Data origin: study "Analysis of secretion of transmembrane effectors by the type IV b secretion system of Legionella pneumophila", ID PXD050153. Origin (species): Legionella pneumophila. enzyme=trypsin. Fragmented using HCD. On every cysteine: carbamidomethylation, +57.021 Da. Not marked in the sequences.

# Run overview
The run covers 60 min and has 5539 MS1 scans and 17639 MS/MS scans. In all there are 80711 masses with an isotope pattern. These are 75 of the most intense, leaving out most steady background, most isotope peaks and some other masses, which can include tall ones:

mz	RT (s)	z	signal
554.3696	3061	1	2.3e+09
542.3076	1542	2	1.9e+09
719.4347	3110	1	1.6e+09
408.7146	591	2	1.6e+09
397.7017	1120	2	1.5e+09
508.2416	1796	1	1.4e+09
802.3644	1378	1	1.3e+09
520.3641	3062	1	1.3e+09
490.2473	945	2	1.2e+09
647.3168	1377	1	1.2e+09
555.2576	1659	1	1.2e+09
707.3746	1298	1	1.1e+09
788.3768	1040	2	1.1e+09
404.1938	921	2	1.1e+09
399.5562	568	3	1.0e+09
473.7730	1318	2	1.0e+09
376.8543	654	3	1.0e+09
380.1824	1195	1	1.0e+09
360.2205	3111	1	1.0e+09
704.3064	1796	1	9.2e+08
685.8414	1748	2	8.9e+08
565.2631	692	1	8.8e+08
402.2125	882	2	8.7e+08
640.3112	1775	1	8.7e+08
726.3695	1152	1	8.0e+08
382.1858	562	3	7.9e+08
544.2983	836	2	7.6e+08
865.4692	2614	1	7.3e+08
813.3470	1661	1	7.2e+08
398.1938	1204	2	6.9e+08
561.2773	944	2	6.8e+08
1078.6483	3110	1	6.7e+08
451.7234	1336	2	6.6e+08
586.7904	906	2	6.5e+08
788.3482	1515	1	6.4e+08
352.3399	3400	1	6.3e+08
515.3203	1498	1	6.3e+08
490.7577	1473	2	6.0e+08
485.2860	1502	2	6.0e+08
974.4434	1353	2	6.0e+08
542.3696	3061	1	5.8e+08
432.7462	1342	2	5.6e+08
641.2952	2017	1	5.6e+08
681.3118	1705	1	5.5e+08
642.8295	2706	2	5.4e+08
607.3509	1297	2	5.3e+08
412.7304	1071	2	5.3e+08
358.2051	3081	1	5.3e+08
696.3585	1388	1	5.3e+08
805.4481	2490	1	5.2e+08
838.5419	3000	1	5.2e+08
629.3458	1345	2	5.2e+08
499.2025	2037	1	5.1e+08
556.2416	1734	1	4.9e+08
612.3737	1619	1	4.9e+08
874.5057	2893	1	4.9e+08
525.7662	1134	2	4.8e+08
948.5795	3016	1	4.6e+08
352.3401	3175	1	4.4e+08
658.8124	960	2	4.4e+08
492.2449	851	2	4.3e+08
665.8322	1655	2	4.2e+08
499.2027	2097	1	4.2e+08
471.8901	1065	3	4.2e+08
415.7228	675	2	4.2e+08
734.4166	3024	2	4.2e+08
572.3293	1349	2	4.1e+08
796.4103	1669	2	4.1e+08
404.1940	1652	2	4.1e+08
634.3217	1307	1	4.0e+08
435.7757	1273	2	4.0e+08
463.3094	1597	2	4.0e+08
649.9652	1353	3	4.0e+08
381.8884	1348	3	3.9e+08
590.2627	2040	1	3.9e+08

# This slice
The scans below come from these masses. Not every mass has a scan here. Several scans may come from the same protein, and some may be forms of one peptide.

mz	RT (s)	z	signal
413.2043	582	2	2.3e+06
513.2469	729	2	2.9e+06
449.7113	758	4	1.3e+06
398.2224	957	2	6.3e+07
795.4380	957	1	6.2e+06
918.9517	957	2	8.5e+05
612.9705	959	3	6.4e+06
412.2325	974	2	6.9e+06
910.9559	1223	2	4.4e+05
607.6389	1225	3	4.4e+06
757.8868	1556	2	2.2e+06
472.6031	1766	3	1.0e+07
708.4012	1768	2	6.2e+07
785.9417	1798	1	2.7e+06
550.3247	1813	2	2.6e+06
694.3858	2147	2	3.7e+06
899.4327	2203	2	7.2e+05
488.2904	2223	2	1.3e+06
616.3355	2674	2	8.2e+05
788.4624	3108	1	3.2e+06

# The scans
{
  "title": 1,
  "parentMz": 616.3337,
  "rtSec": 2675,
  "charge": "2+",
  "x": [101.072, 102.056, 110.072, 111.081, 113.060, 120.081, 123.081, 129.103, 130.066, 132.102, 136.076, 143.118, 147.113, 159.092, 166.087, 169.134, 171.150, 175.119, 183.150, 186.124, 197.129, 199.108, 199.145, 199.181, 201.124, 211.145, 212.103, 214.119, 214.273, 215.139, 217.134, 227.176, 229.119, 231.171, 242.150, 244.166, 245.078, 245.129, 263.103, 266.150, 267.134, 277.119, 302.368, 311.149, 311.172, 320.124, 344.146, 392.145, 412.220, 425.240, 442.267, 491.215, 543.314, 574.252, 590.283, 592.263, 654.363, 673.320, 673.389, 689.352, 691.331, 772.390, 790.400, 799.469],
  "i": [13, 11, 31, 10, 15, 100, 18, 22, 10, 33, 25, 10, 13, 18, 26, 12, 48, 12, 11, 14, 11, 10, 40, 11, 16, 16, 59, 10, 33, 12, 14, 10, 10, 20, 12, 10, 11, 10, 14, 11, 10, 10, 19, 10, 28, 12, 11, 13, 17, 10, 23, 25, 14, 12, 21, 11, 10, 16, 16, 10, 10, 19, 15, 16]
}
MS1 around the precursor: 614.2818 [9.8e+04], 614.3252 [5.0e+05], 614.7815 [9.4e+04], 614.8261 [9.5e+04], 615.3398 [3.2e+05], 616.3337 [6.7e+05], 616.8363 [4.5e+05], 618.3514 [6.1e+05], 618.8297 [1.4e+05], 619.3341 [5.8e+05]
Fragment assignments: 120.081: immonium F; 171.150: a2; 199.145: b2; 132.102: y1; 311.172: internal PNV; 491.215: internal VFDE; 442.267: y4; 590.283: b5; 231.171: y2; 772.390: b7-H2O; 412.220: internal VTPN; 790.400: b7; 543.314: y5; 392.145: internal FDE; 102.056: immonium E; 344.146: internal DEV; 425.240: y4-NH3; 689.352: b6
Best match: VVFDEVTPNVL
Certainty: 0.99
From: Type 4 adapter protein IcmS (icmS, Q5ZYD0)

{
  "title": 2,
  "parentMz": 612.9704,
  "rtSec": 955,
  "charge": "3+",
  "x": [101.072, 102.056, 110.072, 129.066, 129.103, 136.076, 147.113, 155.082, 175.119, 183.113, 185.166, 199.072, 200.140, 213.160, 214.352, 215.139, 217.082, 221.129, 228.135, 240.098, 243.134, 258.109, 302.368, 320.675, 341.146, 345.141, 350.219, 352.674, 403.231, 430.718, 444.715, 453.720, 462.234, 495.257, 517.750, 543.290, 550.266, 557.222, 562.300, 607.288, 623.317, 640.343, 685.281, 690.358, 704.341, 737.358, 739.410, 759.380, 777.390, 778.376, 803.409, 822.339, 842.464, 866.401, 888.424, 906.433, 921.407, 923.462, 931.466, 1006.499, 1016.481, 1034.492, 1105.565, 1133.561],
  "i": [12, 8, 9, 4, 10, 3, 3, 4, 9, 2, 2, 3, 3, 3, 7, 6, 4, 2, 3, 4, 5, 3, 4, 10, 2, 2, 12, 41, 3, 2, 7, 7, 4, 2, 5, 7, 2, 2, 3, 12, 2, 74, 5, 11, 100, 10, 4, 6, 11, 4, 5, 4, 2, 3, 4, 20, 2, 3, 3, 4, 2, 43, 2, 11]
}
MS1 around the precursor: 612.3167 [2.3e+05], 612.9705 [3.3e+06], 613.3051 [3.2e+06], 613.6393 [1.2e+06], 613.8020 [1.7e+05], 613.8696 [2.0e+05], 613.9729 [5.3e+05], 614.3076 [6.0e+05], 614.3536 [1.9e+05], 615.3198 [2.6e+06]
Fragment assignments: 704.341: y6; 640.343: y6-CH4SO; 1034.492: b9; 352.674: y6^2; 906.433: b8; 101.072: immonium Q; 350.219: b3; 607.288: y5; 777.390: b7; 1133.561: b10; 690.358: b6; 320.675: y6-CH4SO^2; 110.072: immonium H; 175.119: y1; 102.056: immonium E; 453.720: b8^2; 543.290: y5-CH4SO; 444.715: b8-H2O^2; 759.380: b7-H2O; 685.281: internal PDQSEQ; 803.409: y7; 517.750: b9^2; 888.424: b8-H2O; 1006.499: a9; 217.082: internal SE; 739.410: y7-CH4SO; 240.098: internal EQ-H2O; 155.082: internal PG; 200.140: internal QV-CO; 562.300: b5; 199.072: internal SE-H2O; 258.109: internal EQ; 228.135: internal QV; 403.231: y3; 931.466: y8; 213.160: b2; 341.146: internal PDQ; 185.166: a2; 1105.565: a10; 557.222: internal PDQSE; 345.141: internal QSE; 550.266: y4; 1016.481: b9-H2O
Best match: LVHPDQSEQVPGM(ox)VER
Certainty: 0.99
From: Small ribosomal subunit protein bS6 (rpsF, Q5ZV48)

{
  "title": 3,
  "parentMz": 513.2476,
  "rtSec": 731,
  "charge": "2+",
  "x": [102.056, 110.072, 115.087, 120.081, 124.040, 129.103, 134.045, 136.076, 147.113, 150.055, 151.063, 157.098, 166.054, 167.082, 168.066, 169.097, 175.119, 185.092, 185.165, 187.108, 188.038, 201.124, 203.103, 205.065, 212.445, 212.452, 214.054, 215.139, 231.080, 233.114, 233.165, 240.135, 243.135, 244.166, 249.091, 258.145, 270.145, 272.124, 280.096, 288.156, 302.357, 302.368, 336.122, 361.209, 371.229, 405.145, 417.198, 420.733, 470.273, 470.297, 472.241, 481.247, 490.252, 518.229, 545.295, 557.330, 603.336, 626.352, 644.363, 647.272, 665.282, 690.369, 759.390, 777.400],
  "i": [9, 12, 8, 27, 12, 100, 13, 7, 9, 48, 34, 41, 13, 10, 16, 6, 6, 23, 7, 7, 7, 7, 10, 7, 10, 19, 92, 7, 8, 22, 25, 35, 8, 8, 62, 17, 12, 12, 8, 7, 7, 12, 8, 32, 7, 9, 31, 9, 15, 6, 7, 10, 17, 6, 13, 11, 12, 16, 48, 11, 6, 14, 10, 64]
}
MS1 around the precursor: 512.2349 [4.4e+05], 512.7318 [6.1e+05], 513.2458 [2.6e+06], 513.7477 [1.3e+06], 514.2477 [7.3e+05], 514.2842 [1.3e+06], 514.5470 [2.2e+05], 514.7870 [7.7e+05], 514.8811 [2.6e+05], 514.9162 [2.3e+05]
Fragment assignments: 777.400: y7; 249.091: b2; 361.209: y3; 417.198: internal SSLE; 185.092: b2-CH4SO; 233.114: y2; 490.252: y4; 690.369: y6; 134.045: y1; 272.124: b3-CH4SO; 270.145: internal SSL-H2O; 603.336: y5; 647.272: b6-H2O; 759.390: y7-H2O; 481.247: p-CH4SO^2; 102.056: immonium E; 405.145: b4-H2O; 336.122: b3; 231.080: b2-H2O; 288.156: internal SSL; 472.241: y4-H2O; 371.229: internal LEK; 470.297: internal LEKV; 665.282: b6; 518.229: b5-H2O
Best match: TM(ox)SSLEKVN(deam)
Certainty: 0.99
From: Enhanced entry protein EnhA (C3928_04245, A0A0C9NYS4)

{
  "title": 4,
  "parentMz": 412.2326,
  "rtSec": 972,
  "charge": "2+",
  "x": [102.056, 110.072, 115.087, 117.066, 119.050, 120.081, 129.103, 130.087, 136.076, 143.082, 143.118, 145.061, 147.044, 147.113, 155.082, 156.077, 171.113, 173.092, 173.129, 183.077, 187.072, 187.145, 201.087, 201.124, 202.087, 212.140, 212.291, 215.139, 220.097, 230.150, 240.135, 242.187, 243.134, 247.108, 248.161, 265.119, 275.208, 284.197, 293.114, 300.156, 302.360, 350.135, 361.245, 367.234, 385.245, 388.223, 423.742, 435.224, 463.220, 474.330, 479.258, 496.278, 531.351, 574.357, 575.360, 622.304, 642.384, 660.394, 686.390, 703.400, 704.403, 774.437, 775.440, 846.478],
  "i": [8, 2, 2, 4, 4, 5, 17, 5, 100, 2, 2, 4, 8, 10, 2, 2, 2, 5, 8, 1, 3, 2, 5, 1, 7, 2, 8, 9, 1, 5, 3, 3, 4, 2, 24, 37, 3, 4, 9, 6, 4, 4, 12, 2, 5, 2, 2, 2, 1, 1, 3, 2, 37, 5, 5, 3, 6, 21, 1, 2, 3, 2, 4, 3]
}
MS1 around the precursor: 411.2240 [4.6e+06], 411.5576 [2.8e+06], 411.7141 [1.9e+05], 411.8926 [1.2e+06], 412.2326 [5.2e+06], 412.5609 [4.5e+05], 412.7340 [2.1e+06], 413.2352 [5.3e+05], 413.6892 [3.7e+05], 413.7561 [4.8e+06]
Fragment assignments: 136.076: immonium Y; 531.351: y5; 265.119: a2; 248.161: y2; 660.394: y6; 129.103: y1-H2O; 361.245: y3; 147.113: y1; 293.114: b2; 215.139: internal IT; 102.056: immonium E; 300.156: internal EGI; 642.384: y6-H2O; 230.150: y2-H2O; 130.087: y1-NH3; 385.245: internal GIIT; 350.135: b3; 284.197: internal GII; 187.072: internal EG; 171.113: internal GI; 187.145: internal IT-CO; 435.224: a4; 143.118: internal GI-CO; 463.220: b4; 474.330: y4
Best match: YEGIITK
Certainty: 0.99
From: Small ribosomal subunit protein bS6 (rpsF, Q5ZV48)

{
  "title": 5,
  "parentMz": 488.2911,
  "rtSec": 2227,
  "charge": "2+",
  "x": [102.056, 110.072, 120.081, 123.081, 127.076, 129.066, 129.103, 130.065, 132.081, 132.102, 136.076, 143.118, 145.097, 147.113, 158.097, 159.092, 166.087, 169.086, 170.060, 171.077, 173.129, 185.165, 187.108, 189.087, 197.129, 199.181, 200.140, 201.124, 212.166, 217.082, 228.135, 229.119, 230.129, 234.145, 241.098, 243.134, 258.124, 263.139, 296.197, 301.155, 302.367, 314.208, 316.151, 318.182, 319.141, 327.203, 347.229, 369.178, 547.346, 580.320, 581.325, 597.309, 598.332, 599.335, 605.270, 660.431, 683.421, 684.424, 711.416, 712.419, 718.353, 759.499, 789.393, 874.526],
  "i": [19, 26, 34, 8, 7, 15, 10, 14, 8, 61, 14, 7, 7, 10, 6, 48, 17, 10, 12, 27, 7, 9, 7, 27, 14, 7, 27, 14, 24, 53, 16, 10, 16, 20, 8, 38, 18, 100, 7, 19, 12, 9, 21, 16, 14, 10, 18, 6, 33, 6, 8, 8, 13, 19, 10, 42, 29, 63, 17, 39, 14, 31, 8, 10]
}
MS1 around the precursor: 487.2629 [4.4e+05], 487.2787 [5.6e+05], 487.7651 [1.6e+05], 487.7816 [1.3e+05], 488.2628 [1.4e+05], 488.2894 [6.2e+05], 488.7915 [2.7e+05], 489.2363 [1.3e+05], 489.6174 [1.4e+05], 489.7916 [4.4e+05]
Fragment assignments: 217.082: b2; 660.431: y6; 547.346: y5; 759.499: y7; 189.087: a2; 316.151: b3; 234.145: y2; 347.229: y3; 147.113: y1; 874.526: y8; 129.103: y1-H2O; 314.208: internal LSI; 296.197: internal LSI-H2O
Best match: TDVLSILSK
Certainty: 0.99
From: Ankyrin repeat-containing protein (legA12, Q5ZY89)

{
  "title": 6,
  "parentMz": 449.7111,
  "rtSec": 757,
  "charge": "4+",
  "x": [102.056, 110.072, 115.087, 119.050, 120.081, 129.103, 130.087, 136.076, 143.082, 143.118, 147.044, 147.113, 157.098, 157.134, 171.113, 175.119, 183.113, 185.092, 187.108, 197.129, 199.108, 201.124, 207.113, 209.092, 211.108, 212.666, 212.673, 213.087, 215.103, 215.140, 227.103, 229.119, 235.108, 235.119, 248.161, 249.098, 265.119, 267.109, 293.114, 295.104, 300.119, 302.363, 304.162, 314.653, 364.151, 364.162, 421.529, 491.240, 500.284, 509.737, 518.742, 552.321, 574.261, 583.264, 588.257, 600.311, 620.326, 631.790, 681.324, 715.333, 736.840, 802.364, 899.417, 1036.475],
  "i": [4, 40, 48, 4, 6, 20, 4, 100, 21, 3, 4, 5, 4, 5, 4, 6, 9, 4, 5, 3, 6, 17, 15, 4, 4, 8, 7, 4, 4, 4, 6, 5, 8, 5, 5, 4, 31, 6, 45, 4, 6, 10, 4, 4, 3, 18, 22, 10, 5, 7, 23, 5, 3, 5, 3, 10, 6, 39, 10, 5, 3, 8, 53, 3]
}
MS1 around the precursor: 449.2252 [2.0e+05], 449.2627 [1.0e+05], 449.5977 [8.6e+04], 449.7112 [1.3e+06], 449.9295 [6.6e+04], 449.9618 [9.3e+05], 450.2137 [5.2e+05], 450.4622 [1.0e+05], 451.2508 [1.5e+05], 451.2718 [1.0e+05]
Fragment assignments: 136.076: immonium Y; 899.417: y8; 115.087: a2; 293.114: internal YE; 110.072: immonium H; 631.790: y11^2; 265.119: internal YE-CO; 518.742: y9^2; 421.529: y11^3; 143.082: b2; 364.162: internal PEH; 201.124: internal EV-CO; 207.113: internal AY-CO; 491.240: y4; 681.324: y12^2; 235.108: internal AY; 802.364: y7; 509.737: y9-H2O^2; 267.109: internal EH; 175.119: y1; 227.103: internal PE; 199.108: internal PE-CO; 235.119: internal HP; 715.333: y6; 229.119: internal EV; 583.264: y10^2; 157.098: internal PS-CO; 185.092: internal PS; 102.056: immonium E; 249.098: internal EH-H2O; 211.108: internal EV-H2O; 314.653: y5^2; 209.092: internal PE-H2O; 364.151: internal AYE; 736.840: y13-H2O^2; 1036.475: y9; 197.129: internal VP; 574.261: y10-H2O^2
Best match: AAYEVPEHPSSHGCVR
Certainty: 0.99
From: Enhanced entry protein EnhA (C3928_04245, A0A0C9NYS4)

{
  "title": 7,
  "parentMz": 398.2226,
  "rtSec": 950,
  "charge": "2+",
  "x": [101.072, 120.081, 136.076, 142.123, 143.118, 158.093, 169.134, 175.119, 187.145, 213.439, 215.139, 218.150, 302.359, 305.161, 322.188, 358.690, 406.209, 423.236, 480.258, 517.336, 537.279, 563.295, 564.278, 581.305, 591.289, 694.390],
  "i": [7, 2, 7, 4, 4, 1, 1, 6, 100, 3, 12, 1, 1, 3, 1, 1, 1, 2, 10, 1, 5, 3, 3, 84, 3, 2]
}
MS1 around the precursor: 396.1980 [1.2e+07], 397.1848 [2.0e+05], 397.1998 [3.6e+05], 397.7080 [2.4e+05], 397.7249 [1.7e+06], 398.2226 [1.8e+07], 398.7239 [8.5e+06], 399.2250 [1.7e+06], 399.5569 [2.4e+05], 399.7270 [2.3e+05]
Fragment assignments: 187.145: a2; 581.305: y5; 215.139: b2; 480.258: y4; 175.119: y1; 564.278: y5-NH3; 305.161: y2-NH3; 563.295: y5-H2O; 423.236: y3; 120.081: immonium F; 694.390: y6; 158.093: y1-NH3; 406.209: y3-NH3; 322.188: y2
Best match: TITGTFR
Certainty: 0.99
From: Enhanced entry protein EnhA (C3928_04245, A0A0C9NYS4)

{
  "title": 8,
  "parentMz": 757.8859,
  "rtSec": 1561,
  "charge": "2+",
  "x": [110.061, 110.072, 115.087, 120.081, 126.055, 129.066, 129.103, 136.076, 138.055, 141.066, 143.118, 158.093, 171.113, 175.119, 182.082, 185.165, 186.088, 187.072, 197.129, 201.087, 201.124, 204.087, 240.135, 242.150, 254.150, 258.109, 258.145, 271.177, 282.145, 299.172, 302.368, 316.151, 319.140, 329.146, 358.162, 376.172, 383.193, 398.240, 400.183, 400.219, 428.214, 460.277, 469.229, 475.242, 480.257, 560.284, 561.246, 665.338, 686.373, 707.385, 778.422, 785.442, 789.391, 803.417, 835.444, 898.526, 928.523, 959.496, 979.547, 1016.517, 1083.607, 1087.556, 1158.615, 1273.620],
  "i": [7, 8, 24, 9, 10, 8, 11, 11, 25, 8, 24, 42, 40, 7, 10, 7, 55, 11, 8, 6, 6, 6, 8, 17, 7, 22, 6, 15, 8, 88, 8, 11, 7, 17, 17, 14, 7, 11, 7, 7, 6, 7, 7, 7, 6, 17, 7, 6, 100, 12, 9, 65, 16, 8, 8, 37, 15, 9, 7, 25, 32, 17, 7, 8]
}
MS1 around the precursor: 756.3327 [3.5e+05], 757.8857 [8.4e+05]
Fragment assignments: 299.172: b4; 186.088: internal AGG; 171.113: b2; 1016.517: y10; 143.118: a2; 258.109: internal AGE; 1087.556: y11; 242.150: b3; 560.284: y5; 329.146: internal AAGE; 789.391: y7; 271.177: a4; 136.076: immonium Y; 182.082: y1; 959.496: y9; 1273.620: y13; 110.072: immonium H; 400.219: a5; 428.214: b5; 480.257: internal ITQH
Best match: VAAGEAGGITQHIGAY
Certainty: 0.99
From: Translation initiation factor IF-2 (infB, Q5ZRV4)

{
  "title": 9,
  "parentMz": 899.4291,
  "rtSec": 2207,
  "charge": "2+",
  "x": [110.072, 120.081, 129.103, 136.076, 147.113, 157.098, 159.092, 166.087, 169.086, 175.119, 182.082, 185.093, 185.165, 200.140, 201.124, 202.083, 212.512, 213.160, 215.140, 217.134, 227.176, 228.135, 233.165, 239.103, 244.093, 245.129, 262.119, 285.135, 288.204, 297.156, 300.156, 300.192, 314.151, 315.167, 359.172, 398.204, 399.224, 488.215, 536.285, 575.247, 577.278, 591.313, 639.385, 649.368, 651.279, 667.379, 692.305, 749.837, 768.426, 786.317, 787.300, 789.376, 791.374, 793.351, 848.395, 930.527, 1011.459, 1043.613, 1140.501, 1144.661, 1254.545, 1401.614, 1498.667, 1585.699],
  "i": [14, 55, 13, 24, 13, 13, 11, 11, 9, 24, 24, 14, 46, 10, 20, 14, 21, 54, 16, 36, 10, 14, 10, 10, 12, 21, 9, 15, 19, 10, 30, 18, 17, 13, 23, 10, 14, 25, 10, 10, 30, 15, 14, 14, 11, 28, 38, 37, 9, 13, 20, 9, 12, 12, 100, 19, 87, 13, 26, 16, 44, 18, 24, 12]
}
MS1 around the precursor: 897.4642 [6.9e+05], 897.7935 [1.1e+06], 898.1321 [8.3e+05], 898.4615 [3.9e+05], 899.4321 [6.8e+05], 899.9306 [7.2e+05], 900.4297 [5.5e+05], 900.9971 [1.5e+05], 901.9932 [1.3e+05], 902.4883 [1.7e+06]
Fragment assignments: 848.395: y7; 1011.459: y8; 120.081: immonium F; 213.160: b2; 185.165: a2; 1254.545: y10; 692.305: y5; 749.837: y12^2; 217.134: internal PF-CO; 577.278: y4; 1140.501: y9; 488.215: internal PFNE; 175.119: y1; 1498.667: y12; 136.076: immonium Y; 359.172: internal PFN; 245.129: internal PF; 201.124: internal LS; 288.204: y2; 1401.614: y11; 300.192: b3; 185.093: internal SP; 157.098: internal GV; 129.103: internal GV-CO; 791.374: y6; 793.351: y13^2; 1585.699: y13; 244.093: internal NE; 651.279: internal PFNEY; 262.119: internal FN
Best match: VLSPFNEYGVDCEIR
Certainty: 0.99
From: Uncharacterized protein (Q9RDZ1)

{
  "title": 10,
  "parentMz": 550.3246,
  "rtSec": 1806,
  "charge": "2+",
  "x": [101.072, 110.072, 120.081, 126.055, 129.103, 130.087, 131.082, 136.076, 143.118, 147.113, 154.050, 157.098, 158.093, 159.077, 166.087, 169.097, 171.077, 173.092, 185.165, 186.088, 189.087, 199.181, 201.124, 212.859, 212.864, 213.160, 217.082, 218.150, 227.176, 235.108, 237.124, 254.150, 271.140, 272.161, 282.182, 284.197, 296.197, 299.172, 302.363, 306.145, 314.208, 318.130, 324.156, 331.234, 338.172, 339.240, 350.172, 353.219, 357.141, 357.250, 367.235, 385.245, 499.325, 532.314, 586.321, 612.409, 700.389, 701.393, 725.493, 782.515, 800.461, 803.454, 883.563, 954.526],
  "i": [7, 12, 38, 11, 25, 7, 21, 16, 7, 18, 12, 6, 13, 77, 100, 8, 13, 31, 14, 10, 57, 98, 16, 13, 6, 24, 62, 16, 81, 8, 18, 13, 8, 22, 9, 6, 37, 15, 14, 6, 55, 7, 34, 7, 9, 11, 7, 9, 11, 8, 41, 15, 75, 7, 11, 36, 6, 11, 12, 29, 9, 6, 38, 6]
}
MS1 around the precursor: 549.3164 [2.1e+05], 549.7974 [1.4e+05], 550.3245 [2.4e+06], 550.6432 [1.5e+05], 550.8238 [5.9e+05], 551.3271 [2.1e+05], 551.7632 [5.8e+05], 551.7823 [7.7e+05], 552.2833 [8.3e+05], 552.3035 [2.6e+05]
Fragment assignments: 499.325: y5; 217.082: b2; 189.087: a2; 314.208: y3-NH3; 883.563: y9; 612.409: y6; 782.515: y8; 129.103: y1-H2O; 272.161: internal TGL; 147.113: y1; 201.124: y2-NH3; 218.150: y2; 385.245: y4-NH3; 254.150: internal TGL-H2O; 725.493: y7; 357.141: b4-H2O; 282.182: internal LPA; 353.219: internal PAIA; 331.234: y3; 318.130: b3; 130.087: y1-NH3; 284.197: internal GLL
Best match: SETGLLPAIAK
Certainty: 0.99
From: Type 4 adapter protein IcmS (icmS, Q5ZYD0)

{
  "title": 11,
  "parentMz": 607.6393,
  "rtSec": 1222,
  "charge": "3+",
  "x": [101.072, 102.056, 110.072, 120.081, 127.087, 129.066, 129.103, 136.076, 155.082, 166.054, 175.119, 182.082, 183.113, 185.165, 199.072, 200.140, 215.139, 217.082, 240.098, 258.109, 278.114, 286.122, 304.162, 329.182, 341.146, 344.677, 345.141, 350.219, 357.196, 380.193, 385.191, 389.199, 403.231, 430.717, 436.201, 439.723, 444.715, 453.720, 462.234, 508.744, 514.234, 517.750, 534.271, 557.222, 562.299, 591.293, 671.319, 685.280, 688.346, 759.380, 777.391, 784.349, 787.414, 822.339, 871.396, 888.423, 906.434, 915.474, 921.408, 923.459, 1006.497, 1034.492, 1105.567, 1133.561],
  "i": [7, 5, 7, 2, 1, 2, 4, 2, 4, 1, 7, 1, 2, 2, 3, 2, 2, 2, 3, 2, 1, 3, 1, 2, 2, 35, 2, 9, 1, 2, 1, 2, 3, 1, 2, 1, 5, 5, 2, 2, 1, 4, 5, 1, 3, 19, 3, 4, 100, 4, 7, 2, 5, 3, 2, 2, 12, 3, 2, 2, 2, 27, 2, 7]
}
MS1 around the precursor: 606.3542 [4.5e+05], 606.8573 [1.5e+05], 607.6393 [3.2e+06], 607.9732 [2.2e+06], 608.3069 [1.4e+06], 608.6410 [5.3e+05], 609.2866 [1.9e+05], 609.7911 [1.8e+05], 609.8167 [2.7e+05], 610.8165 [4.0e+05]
Against scan 2, this peptide measures about 15.99 Da lighter. The peaks in common include scan 2's b7, b8, b8^2, b9, b9^2, b10, y1 and y3. Shifted by that mass, divided by the ion's charge: that scan's y4 to 534.271, y5 to 591.293, y6 to 688.346, y6^2 to 344.677, y7 to 787.414.
Fragment assignments: 688.346: y6; 344.677: y6^2; 1034.492: b9; 591.293: y5; 906.434: b8; 350.219: b3; 1133.561: b10; 175.119: y1; 110.072: immonium H; 777.391: b7; 101.072: immonium Q; 102.056: immonium E; 534.271: y4; 787.414: y7; 444.715: b8-H2O^2; 453.720: b8^2; 155.082: internal PG; 685.280: internal PDQSEQ; 517.750: b9^2; 759.380: b14^2; 403.231: y3; 286.122: internal PGM; 199.072: internal SE-H2O; 240.098: internal EQ-H2O; 562.299: b5; 671.319: y6-NH3; 915.474: y8; 217.082: internal SE; 888.423: b8-H2O; 185.165: a2; 345.141: internal QSE; 508.744: b9-H2O^2; 1006.497: a9; 1105.567: a10; 380.193: b7-H2O^2; 258.109: internal EQ; 341.146: internal PDQ; 389.199: b7^2; 557.222: internal PDQSE; 385.191: internal VPGM; 514.234: internal PGMVE; 304.162: y2; 127.087: internal PG-CO
Best match: LVHPDQSEQVPGMVER
Certainty: 0.99
From: Small ribosomal subunit protein bS6 (rpsF, Q5ZV48)

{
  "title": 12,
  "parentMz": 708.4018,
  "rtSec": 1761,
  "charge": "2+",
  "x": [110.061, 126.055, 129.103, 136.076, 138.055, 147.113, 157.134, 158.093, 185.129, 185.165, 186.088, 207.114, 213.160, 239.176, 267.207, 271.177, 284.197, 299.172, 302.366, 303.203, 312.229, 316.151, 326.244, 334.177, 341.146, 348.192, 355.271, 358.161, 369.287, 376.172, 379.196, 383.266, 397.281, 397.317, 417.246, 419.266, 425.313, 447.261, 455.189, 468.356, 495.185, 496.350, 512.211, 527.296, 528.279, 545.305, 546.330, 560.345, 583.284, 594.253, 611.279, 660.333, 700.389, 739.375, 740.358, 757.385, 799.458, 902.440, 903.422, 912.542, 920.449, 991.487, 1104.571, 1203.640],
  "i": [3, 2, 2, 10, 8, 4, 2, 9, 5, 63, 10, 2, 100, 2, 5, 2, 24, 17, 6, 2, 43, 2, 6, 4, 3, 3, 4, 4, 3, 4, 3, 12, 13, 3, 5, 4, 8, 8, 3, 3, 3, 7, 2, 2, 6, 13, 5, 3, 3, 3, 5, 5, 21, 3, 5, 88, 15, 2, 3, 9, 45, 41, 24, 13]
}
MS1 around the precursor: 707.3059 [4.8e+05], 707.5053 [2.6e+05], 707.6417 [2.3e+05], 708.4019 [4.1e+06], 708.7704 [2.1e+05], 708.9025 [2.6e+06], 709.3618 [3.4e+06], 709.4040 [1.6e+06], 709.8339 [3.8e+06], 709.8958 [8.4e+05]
Fragment assignments: 213.160: b2; 757.385: y7; 185.165: a2; 920.449: y8; 312.229: b3; 991.487: y9; 1104.571: y10; 284.197: internal VLA; 397.281: internal IVLA; 1203.640: y11; 545.305: y5; 136.076: immonium Y; 425.313: b4; 447.261: internal VLAY; 496.350: b5; 326.244: internal IVL; 528.279: y5-NH3; 740.358: y7-NH3; 417.246: y4; 185.129: internal LA; 660.333: y6; 611.279: internal PDQNGV; 147.113: y1; 348.192: internal LAY; 341.146: internal PDQ; 397.317: a4; 903.422: y8-NH3; 739.375: y7-H2O; 468.356: a5; 455.189: internal PDQN; 379.196: y7^2; 303.203: y3; 129.103: y1-H2O; 157.134: internal LA-CO; 902.440: y8-H2O; 512.211: internal PDQNG
Best match: VIVLAYPDQNGVK
Certainty: 0.99
From: Enhanced entry protein EnhA (C3928_04245, A0A0C9NYS4)

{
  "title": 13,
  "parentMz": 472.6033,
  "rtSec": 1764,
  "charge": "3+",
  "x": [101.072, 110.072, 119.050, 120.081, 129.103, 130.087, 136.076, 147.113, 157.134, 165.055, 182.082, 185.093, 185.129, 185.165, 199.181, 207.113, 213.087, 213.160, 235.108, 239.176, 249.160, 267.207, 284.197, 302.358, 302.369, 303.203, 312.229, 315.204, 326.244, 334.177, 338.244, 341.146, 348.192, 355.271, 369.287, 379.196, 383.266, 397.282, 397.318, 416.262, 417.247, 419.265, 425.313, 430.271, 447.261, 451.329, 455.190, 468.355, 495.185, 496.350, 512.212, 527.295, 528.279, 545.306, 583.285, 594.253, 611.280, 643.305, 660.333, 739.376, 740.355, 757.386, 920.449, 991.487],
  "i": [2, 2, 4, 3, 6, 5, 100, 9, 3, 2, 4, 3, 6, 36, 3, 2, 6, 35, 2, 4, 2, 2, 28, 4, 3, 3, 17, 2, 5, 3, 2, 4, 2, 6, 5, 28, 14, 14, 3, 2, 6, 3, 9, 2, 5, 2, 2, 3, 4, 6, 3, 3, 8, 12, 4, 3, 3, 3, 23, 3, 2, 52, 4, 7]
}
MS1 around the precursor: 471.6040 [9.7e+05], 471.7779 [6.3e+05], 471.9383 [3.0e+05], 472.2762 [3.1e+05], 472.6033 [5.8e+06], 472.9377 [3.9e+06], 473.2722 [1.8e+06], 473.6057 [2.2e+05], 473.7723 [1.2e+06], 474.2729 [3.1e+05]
Same neutral mass as scan 12, at another charge and at about the same time. Shared peaks include that scan's y3, y4, y5, y6, y7, y7^2, y8 and y9.
Fragment assignments: 136.076: immonium Y; 757.386: y7; 185.165: a2; 213.160: b2; 284.197: internal VLA; 379.196: y7^2; 660.333: y6; 312.229: b3; 397.282: internal IVLA; 545.306: y5; 425.313: b4; 147.113: y1; 528.279: y5-NH3; 991.487: y9; 496.350: b5; 213.087: internal PD; 185.129: internal LA; 129.103: y1-H2O; 417.247: y4; 130.087: y1-NH3; 447.261: internal VLAY; 326.244: internal IVL; 920.449: y8; 341.146: internal PDQ; 185.093: internal PD-CO; 468.355: a5; 303.203: y3; 739.376: y7-H2O; 397.318: a4; 611.280: internal PDQNGV; 157.134: internal LA-CO; 512.212: internal PDQNG; 643.305: y6-NH3; 207.113: internal AY-CO; 235.108: internal AY; 101.072: immonium Q; 348.192: internal LAY; 740.355: y7-NH3; 455.190: internal PDQN
Best match: VIVLAYPDQNGVK
Certainty: 0.99
From: Enhanced entry protein EnhA (C3928_04245, A0A0C9NYS4)

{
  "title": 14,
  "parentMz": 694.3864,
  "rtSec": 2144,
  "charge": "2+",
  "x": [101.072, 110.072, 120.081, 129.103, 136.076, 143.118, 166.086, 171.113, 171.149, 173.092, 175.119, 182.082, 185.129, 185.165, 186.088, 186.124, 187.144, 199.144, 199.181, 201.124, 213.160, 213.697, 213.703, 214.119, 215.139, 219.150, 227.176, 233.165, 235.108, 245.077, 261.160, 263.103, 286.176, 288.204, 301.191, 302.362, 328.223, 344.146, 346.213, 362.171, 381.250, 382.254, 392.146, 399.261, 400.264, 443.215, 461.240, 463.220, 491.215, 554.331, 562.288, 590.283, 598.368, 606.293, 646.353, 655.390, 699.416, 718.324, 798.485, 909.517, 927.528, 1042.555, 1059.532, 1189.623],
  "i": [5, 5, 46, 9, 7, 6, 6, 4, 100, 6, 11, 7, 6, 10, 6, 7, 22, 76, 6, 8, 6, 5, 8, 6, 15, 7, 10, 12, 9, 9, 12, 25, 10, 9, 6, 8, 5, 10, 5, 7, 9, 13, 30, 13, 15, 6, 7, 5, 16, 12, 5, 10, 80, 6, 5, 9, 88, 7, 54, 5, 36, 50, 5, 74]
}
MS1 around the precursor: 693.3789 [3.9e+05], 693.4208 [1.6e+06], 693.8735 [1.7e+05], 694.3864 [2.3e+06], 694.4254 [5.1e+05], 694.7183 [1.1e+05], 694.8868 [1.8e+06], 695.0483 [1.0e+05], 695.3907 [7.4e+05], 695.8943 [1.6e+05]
Relative to scan 1, this peptide measures about 156.11 Da heavier. Recurring here: that scan's b2 and b5. Shifted by that mass: scan 1's y1 to 288.204 (y2 here), y4 to 598.368 (y5 here), y5 to 699.416 (y6 here).
Fragment assignments: 171.149: a2; 699.416: y6; 598.368: y5; 199.144: b2; 1189.623: y10; 798.485: y7; 1042.555: y9; 120.081: immonium F; 927.528: y8; 392.146: internal FDE; 263.103: internal FD; 491.215: internal VFDE; 175.119: y1; 590.283: b5; 344.146: internal DEV; 185.165: internal VL-CO; 245.077: internal DE; 235.108: internal FD-CO; 288.204: y2; 201.124: internal VT; 461.240: b4; 186.124: internal NV-CO; 362.171: internal VFD; 214.119: internal NV; 213.160: internal VL; 909.517: y8-H2O; 562.288: a5; 346.213: b3
Best match: VVFDEVTPNVLR
Certainty: 0.99
From: Type 4 adapter protein IcmS (icmS, Q5ZYD0)

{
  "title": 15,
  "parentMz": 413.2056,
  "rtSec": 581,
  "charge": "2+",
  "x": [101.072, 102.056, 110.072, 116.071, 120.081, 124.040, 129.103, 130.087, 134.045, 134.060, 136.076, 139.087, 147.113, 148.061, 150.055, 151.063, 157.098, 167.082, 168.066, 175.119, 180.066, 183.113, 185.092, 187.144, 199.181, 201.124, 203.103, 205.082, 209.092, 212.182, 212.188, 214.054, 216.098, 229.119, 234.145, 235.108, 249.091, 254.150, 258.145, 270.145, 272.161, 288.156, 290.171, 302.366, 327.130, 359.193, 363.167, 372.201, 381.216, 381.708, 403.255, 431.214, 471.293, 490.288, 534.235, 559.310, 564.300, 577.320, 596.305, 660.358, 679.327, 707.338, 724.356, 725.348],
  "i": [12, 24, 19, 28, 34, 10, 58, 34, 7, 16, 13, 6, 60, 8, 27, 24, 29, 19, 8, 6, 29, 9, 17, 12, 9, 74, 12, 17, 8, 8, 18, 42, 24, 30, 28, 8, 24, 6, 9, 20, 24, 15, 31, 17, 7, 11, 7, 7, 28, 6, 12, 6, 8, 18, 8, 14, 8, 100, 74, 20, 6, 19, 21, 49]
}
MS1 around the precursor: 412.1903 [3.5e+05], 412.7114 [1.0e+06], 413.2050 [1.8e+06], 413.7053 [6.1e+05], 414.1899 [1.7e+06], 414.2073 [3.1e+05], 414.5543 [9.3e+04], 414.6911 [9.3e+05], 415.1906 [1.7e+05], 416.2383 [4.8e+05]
Compared with scan 3, the neutral mass is about 200.08 Da lighter. Shared peaks include scan 3's b2. Moved by the same mass: that scan's y4 to 290.171 (y2 here), y5 to 403.255 (y3 here), y6 to 490.288 (y4 here), y7 to 577.320 (y5 here).
Fragment assignments: 577.320: y5; 147.113: y1; 129.103: y1-H2O; 130.087: y1-NH3; 290.171: y2; 249.091: b2; 272.161: y2-H2O; 724.356: y6; 660.358: y6-CH4SO; 270.145: internal SSL-H2O; 490.288: y4; 185.092: b2-CH4SO; 288.156: internal SSL; 559.310: y5-H2O; 403.255: y3; 431.214: internal SSLE(me)
Best match: TM(ox)SSLE(me)K
Certainty: 0.90
From: Enhanced entry protein EnhA (C3928_04245, A0A0C9NYS4)

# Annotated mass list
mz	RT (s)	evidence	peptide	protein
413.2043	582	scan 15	TM(ox)SSLE(me)K	Enhanced entry protein EnhA (A0A0C9NYS4)
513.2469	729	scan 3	TM(ox)SSLEKVN(deam)	Enhanced entry protein EnhA (A0A0C9NYS4)
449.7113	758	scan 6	AAYEVPEHPSSHGCVR	Enhanced entry protein EnhA (A0A0C9NYS4)
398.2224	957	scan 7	TITGTFR	Enhanced entry protein EnhA (A0A0C9NYS4)
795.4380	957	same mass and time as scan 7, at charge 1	TITGTFR	Enhanced entry protein EnhA (A0A0C9NYS4)
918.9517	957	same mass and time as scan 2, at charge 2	LVHPDQSEQVPGM(ox)VER	rpsF
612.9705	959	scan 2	LVHPDQSEQVPGM(ox)VER	rpsF
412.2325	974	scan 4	YEGIITK	rpsF
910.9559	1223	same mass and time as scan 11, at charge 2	LVHPDQSEQVPGMVER	rpsF
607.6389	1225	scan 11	LVHPDQSEQVPGMVER	rpsF
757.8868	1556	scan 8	VAAGEAGGITQHIGAY	infB
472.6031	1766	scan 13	VIVLAYPDQNGVK	Enhanced entry protein EnhA (A0A0C9NYS4)
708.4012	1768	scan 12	VIVLAYPDQNGVK	Enhanced entry protein EnhA (A0A0C9NYS4)
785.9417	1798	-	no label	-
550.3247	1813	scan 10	SETGLLPAIAK	icmS
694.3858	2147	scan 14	VVFDEVTPNVLR	icmS
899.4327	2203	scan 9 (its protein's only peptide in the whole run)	VLSPFNEYGVDCEIR	Uncharacterized protein (Q9RDZ1) (rests on one peptide)
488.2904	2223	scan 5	TDVLSILSK	legA12
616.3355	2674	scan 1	VVFDEVTPNVL	icmS
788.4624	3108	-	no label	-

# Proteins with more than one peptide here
- Scans 1, 10 and 14: 3 peptides of Type 4 adapter protein IcmS (icmS, Q5ZYD0). These scans cover residues 34-44 and 74-85 of its 114 residues.
- Scans 2, 4 and 11: 2 peptides of Small ribosomal subunit protein bS6 (rpsF, Q5ZV48). These scans cover residues 9-31 of its 112 residues.
- Scans 3, 6, 7, 12, 13 and 15: 5 peptides of Enhanced entry protein EnhA (C3928_04245, A0A0C9NYS4). These scans cover residues 103-109, 147-162 and 182-203 of its 203 residues.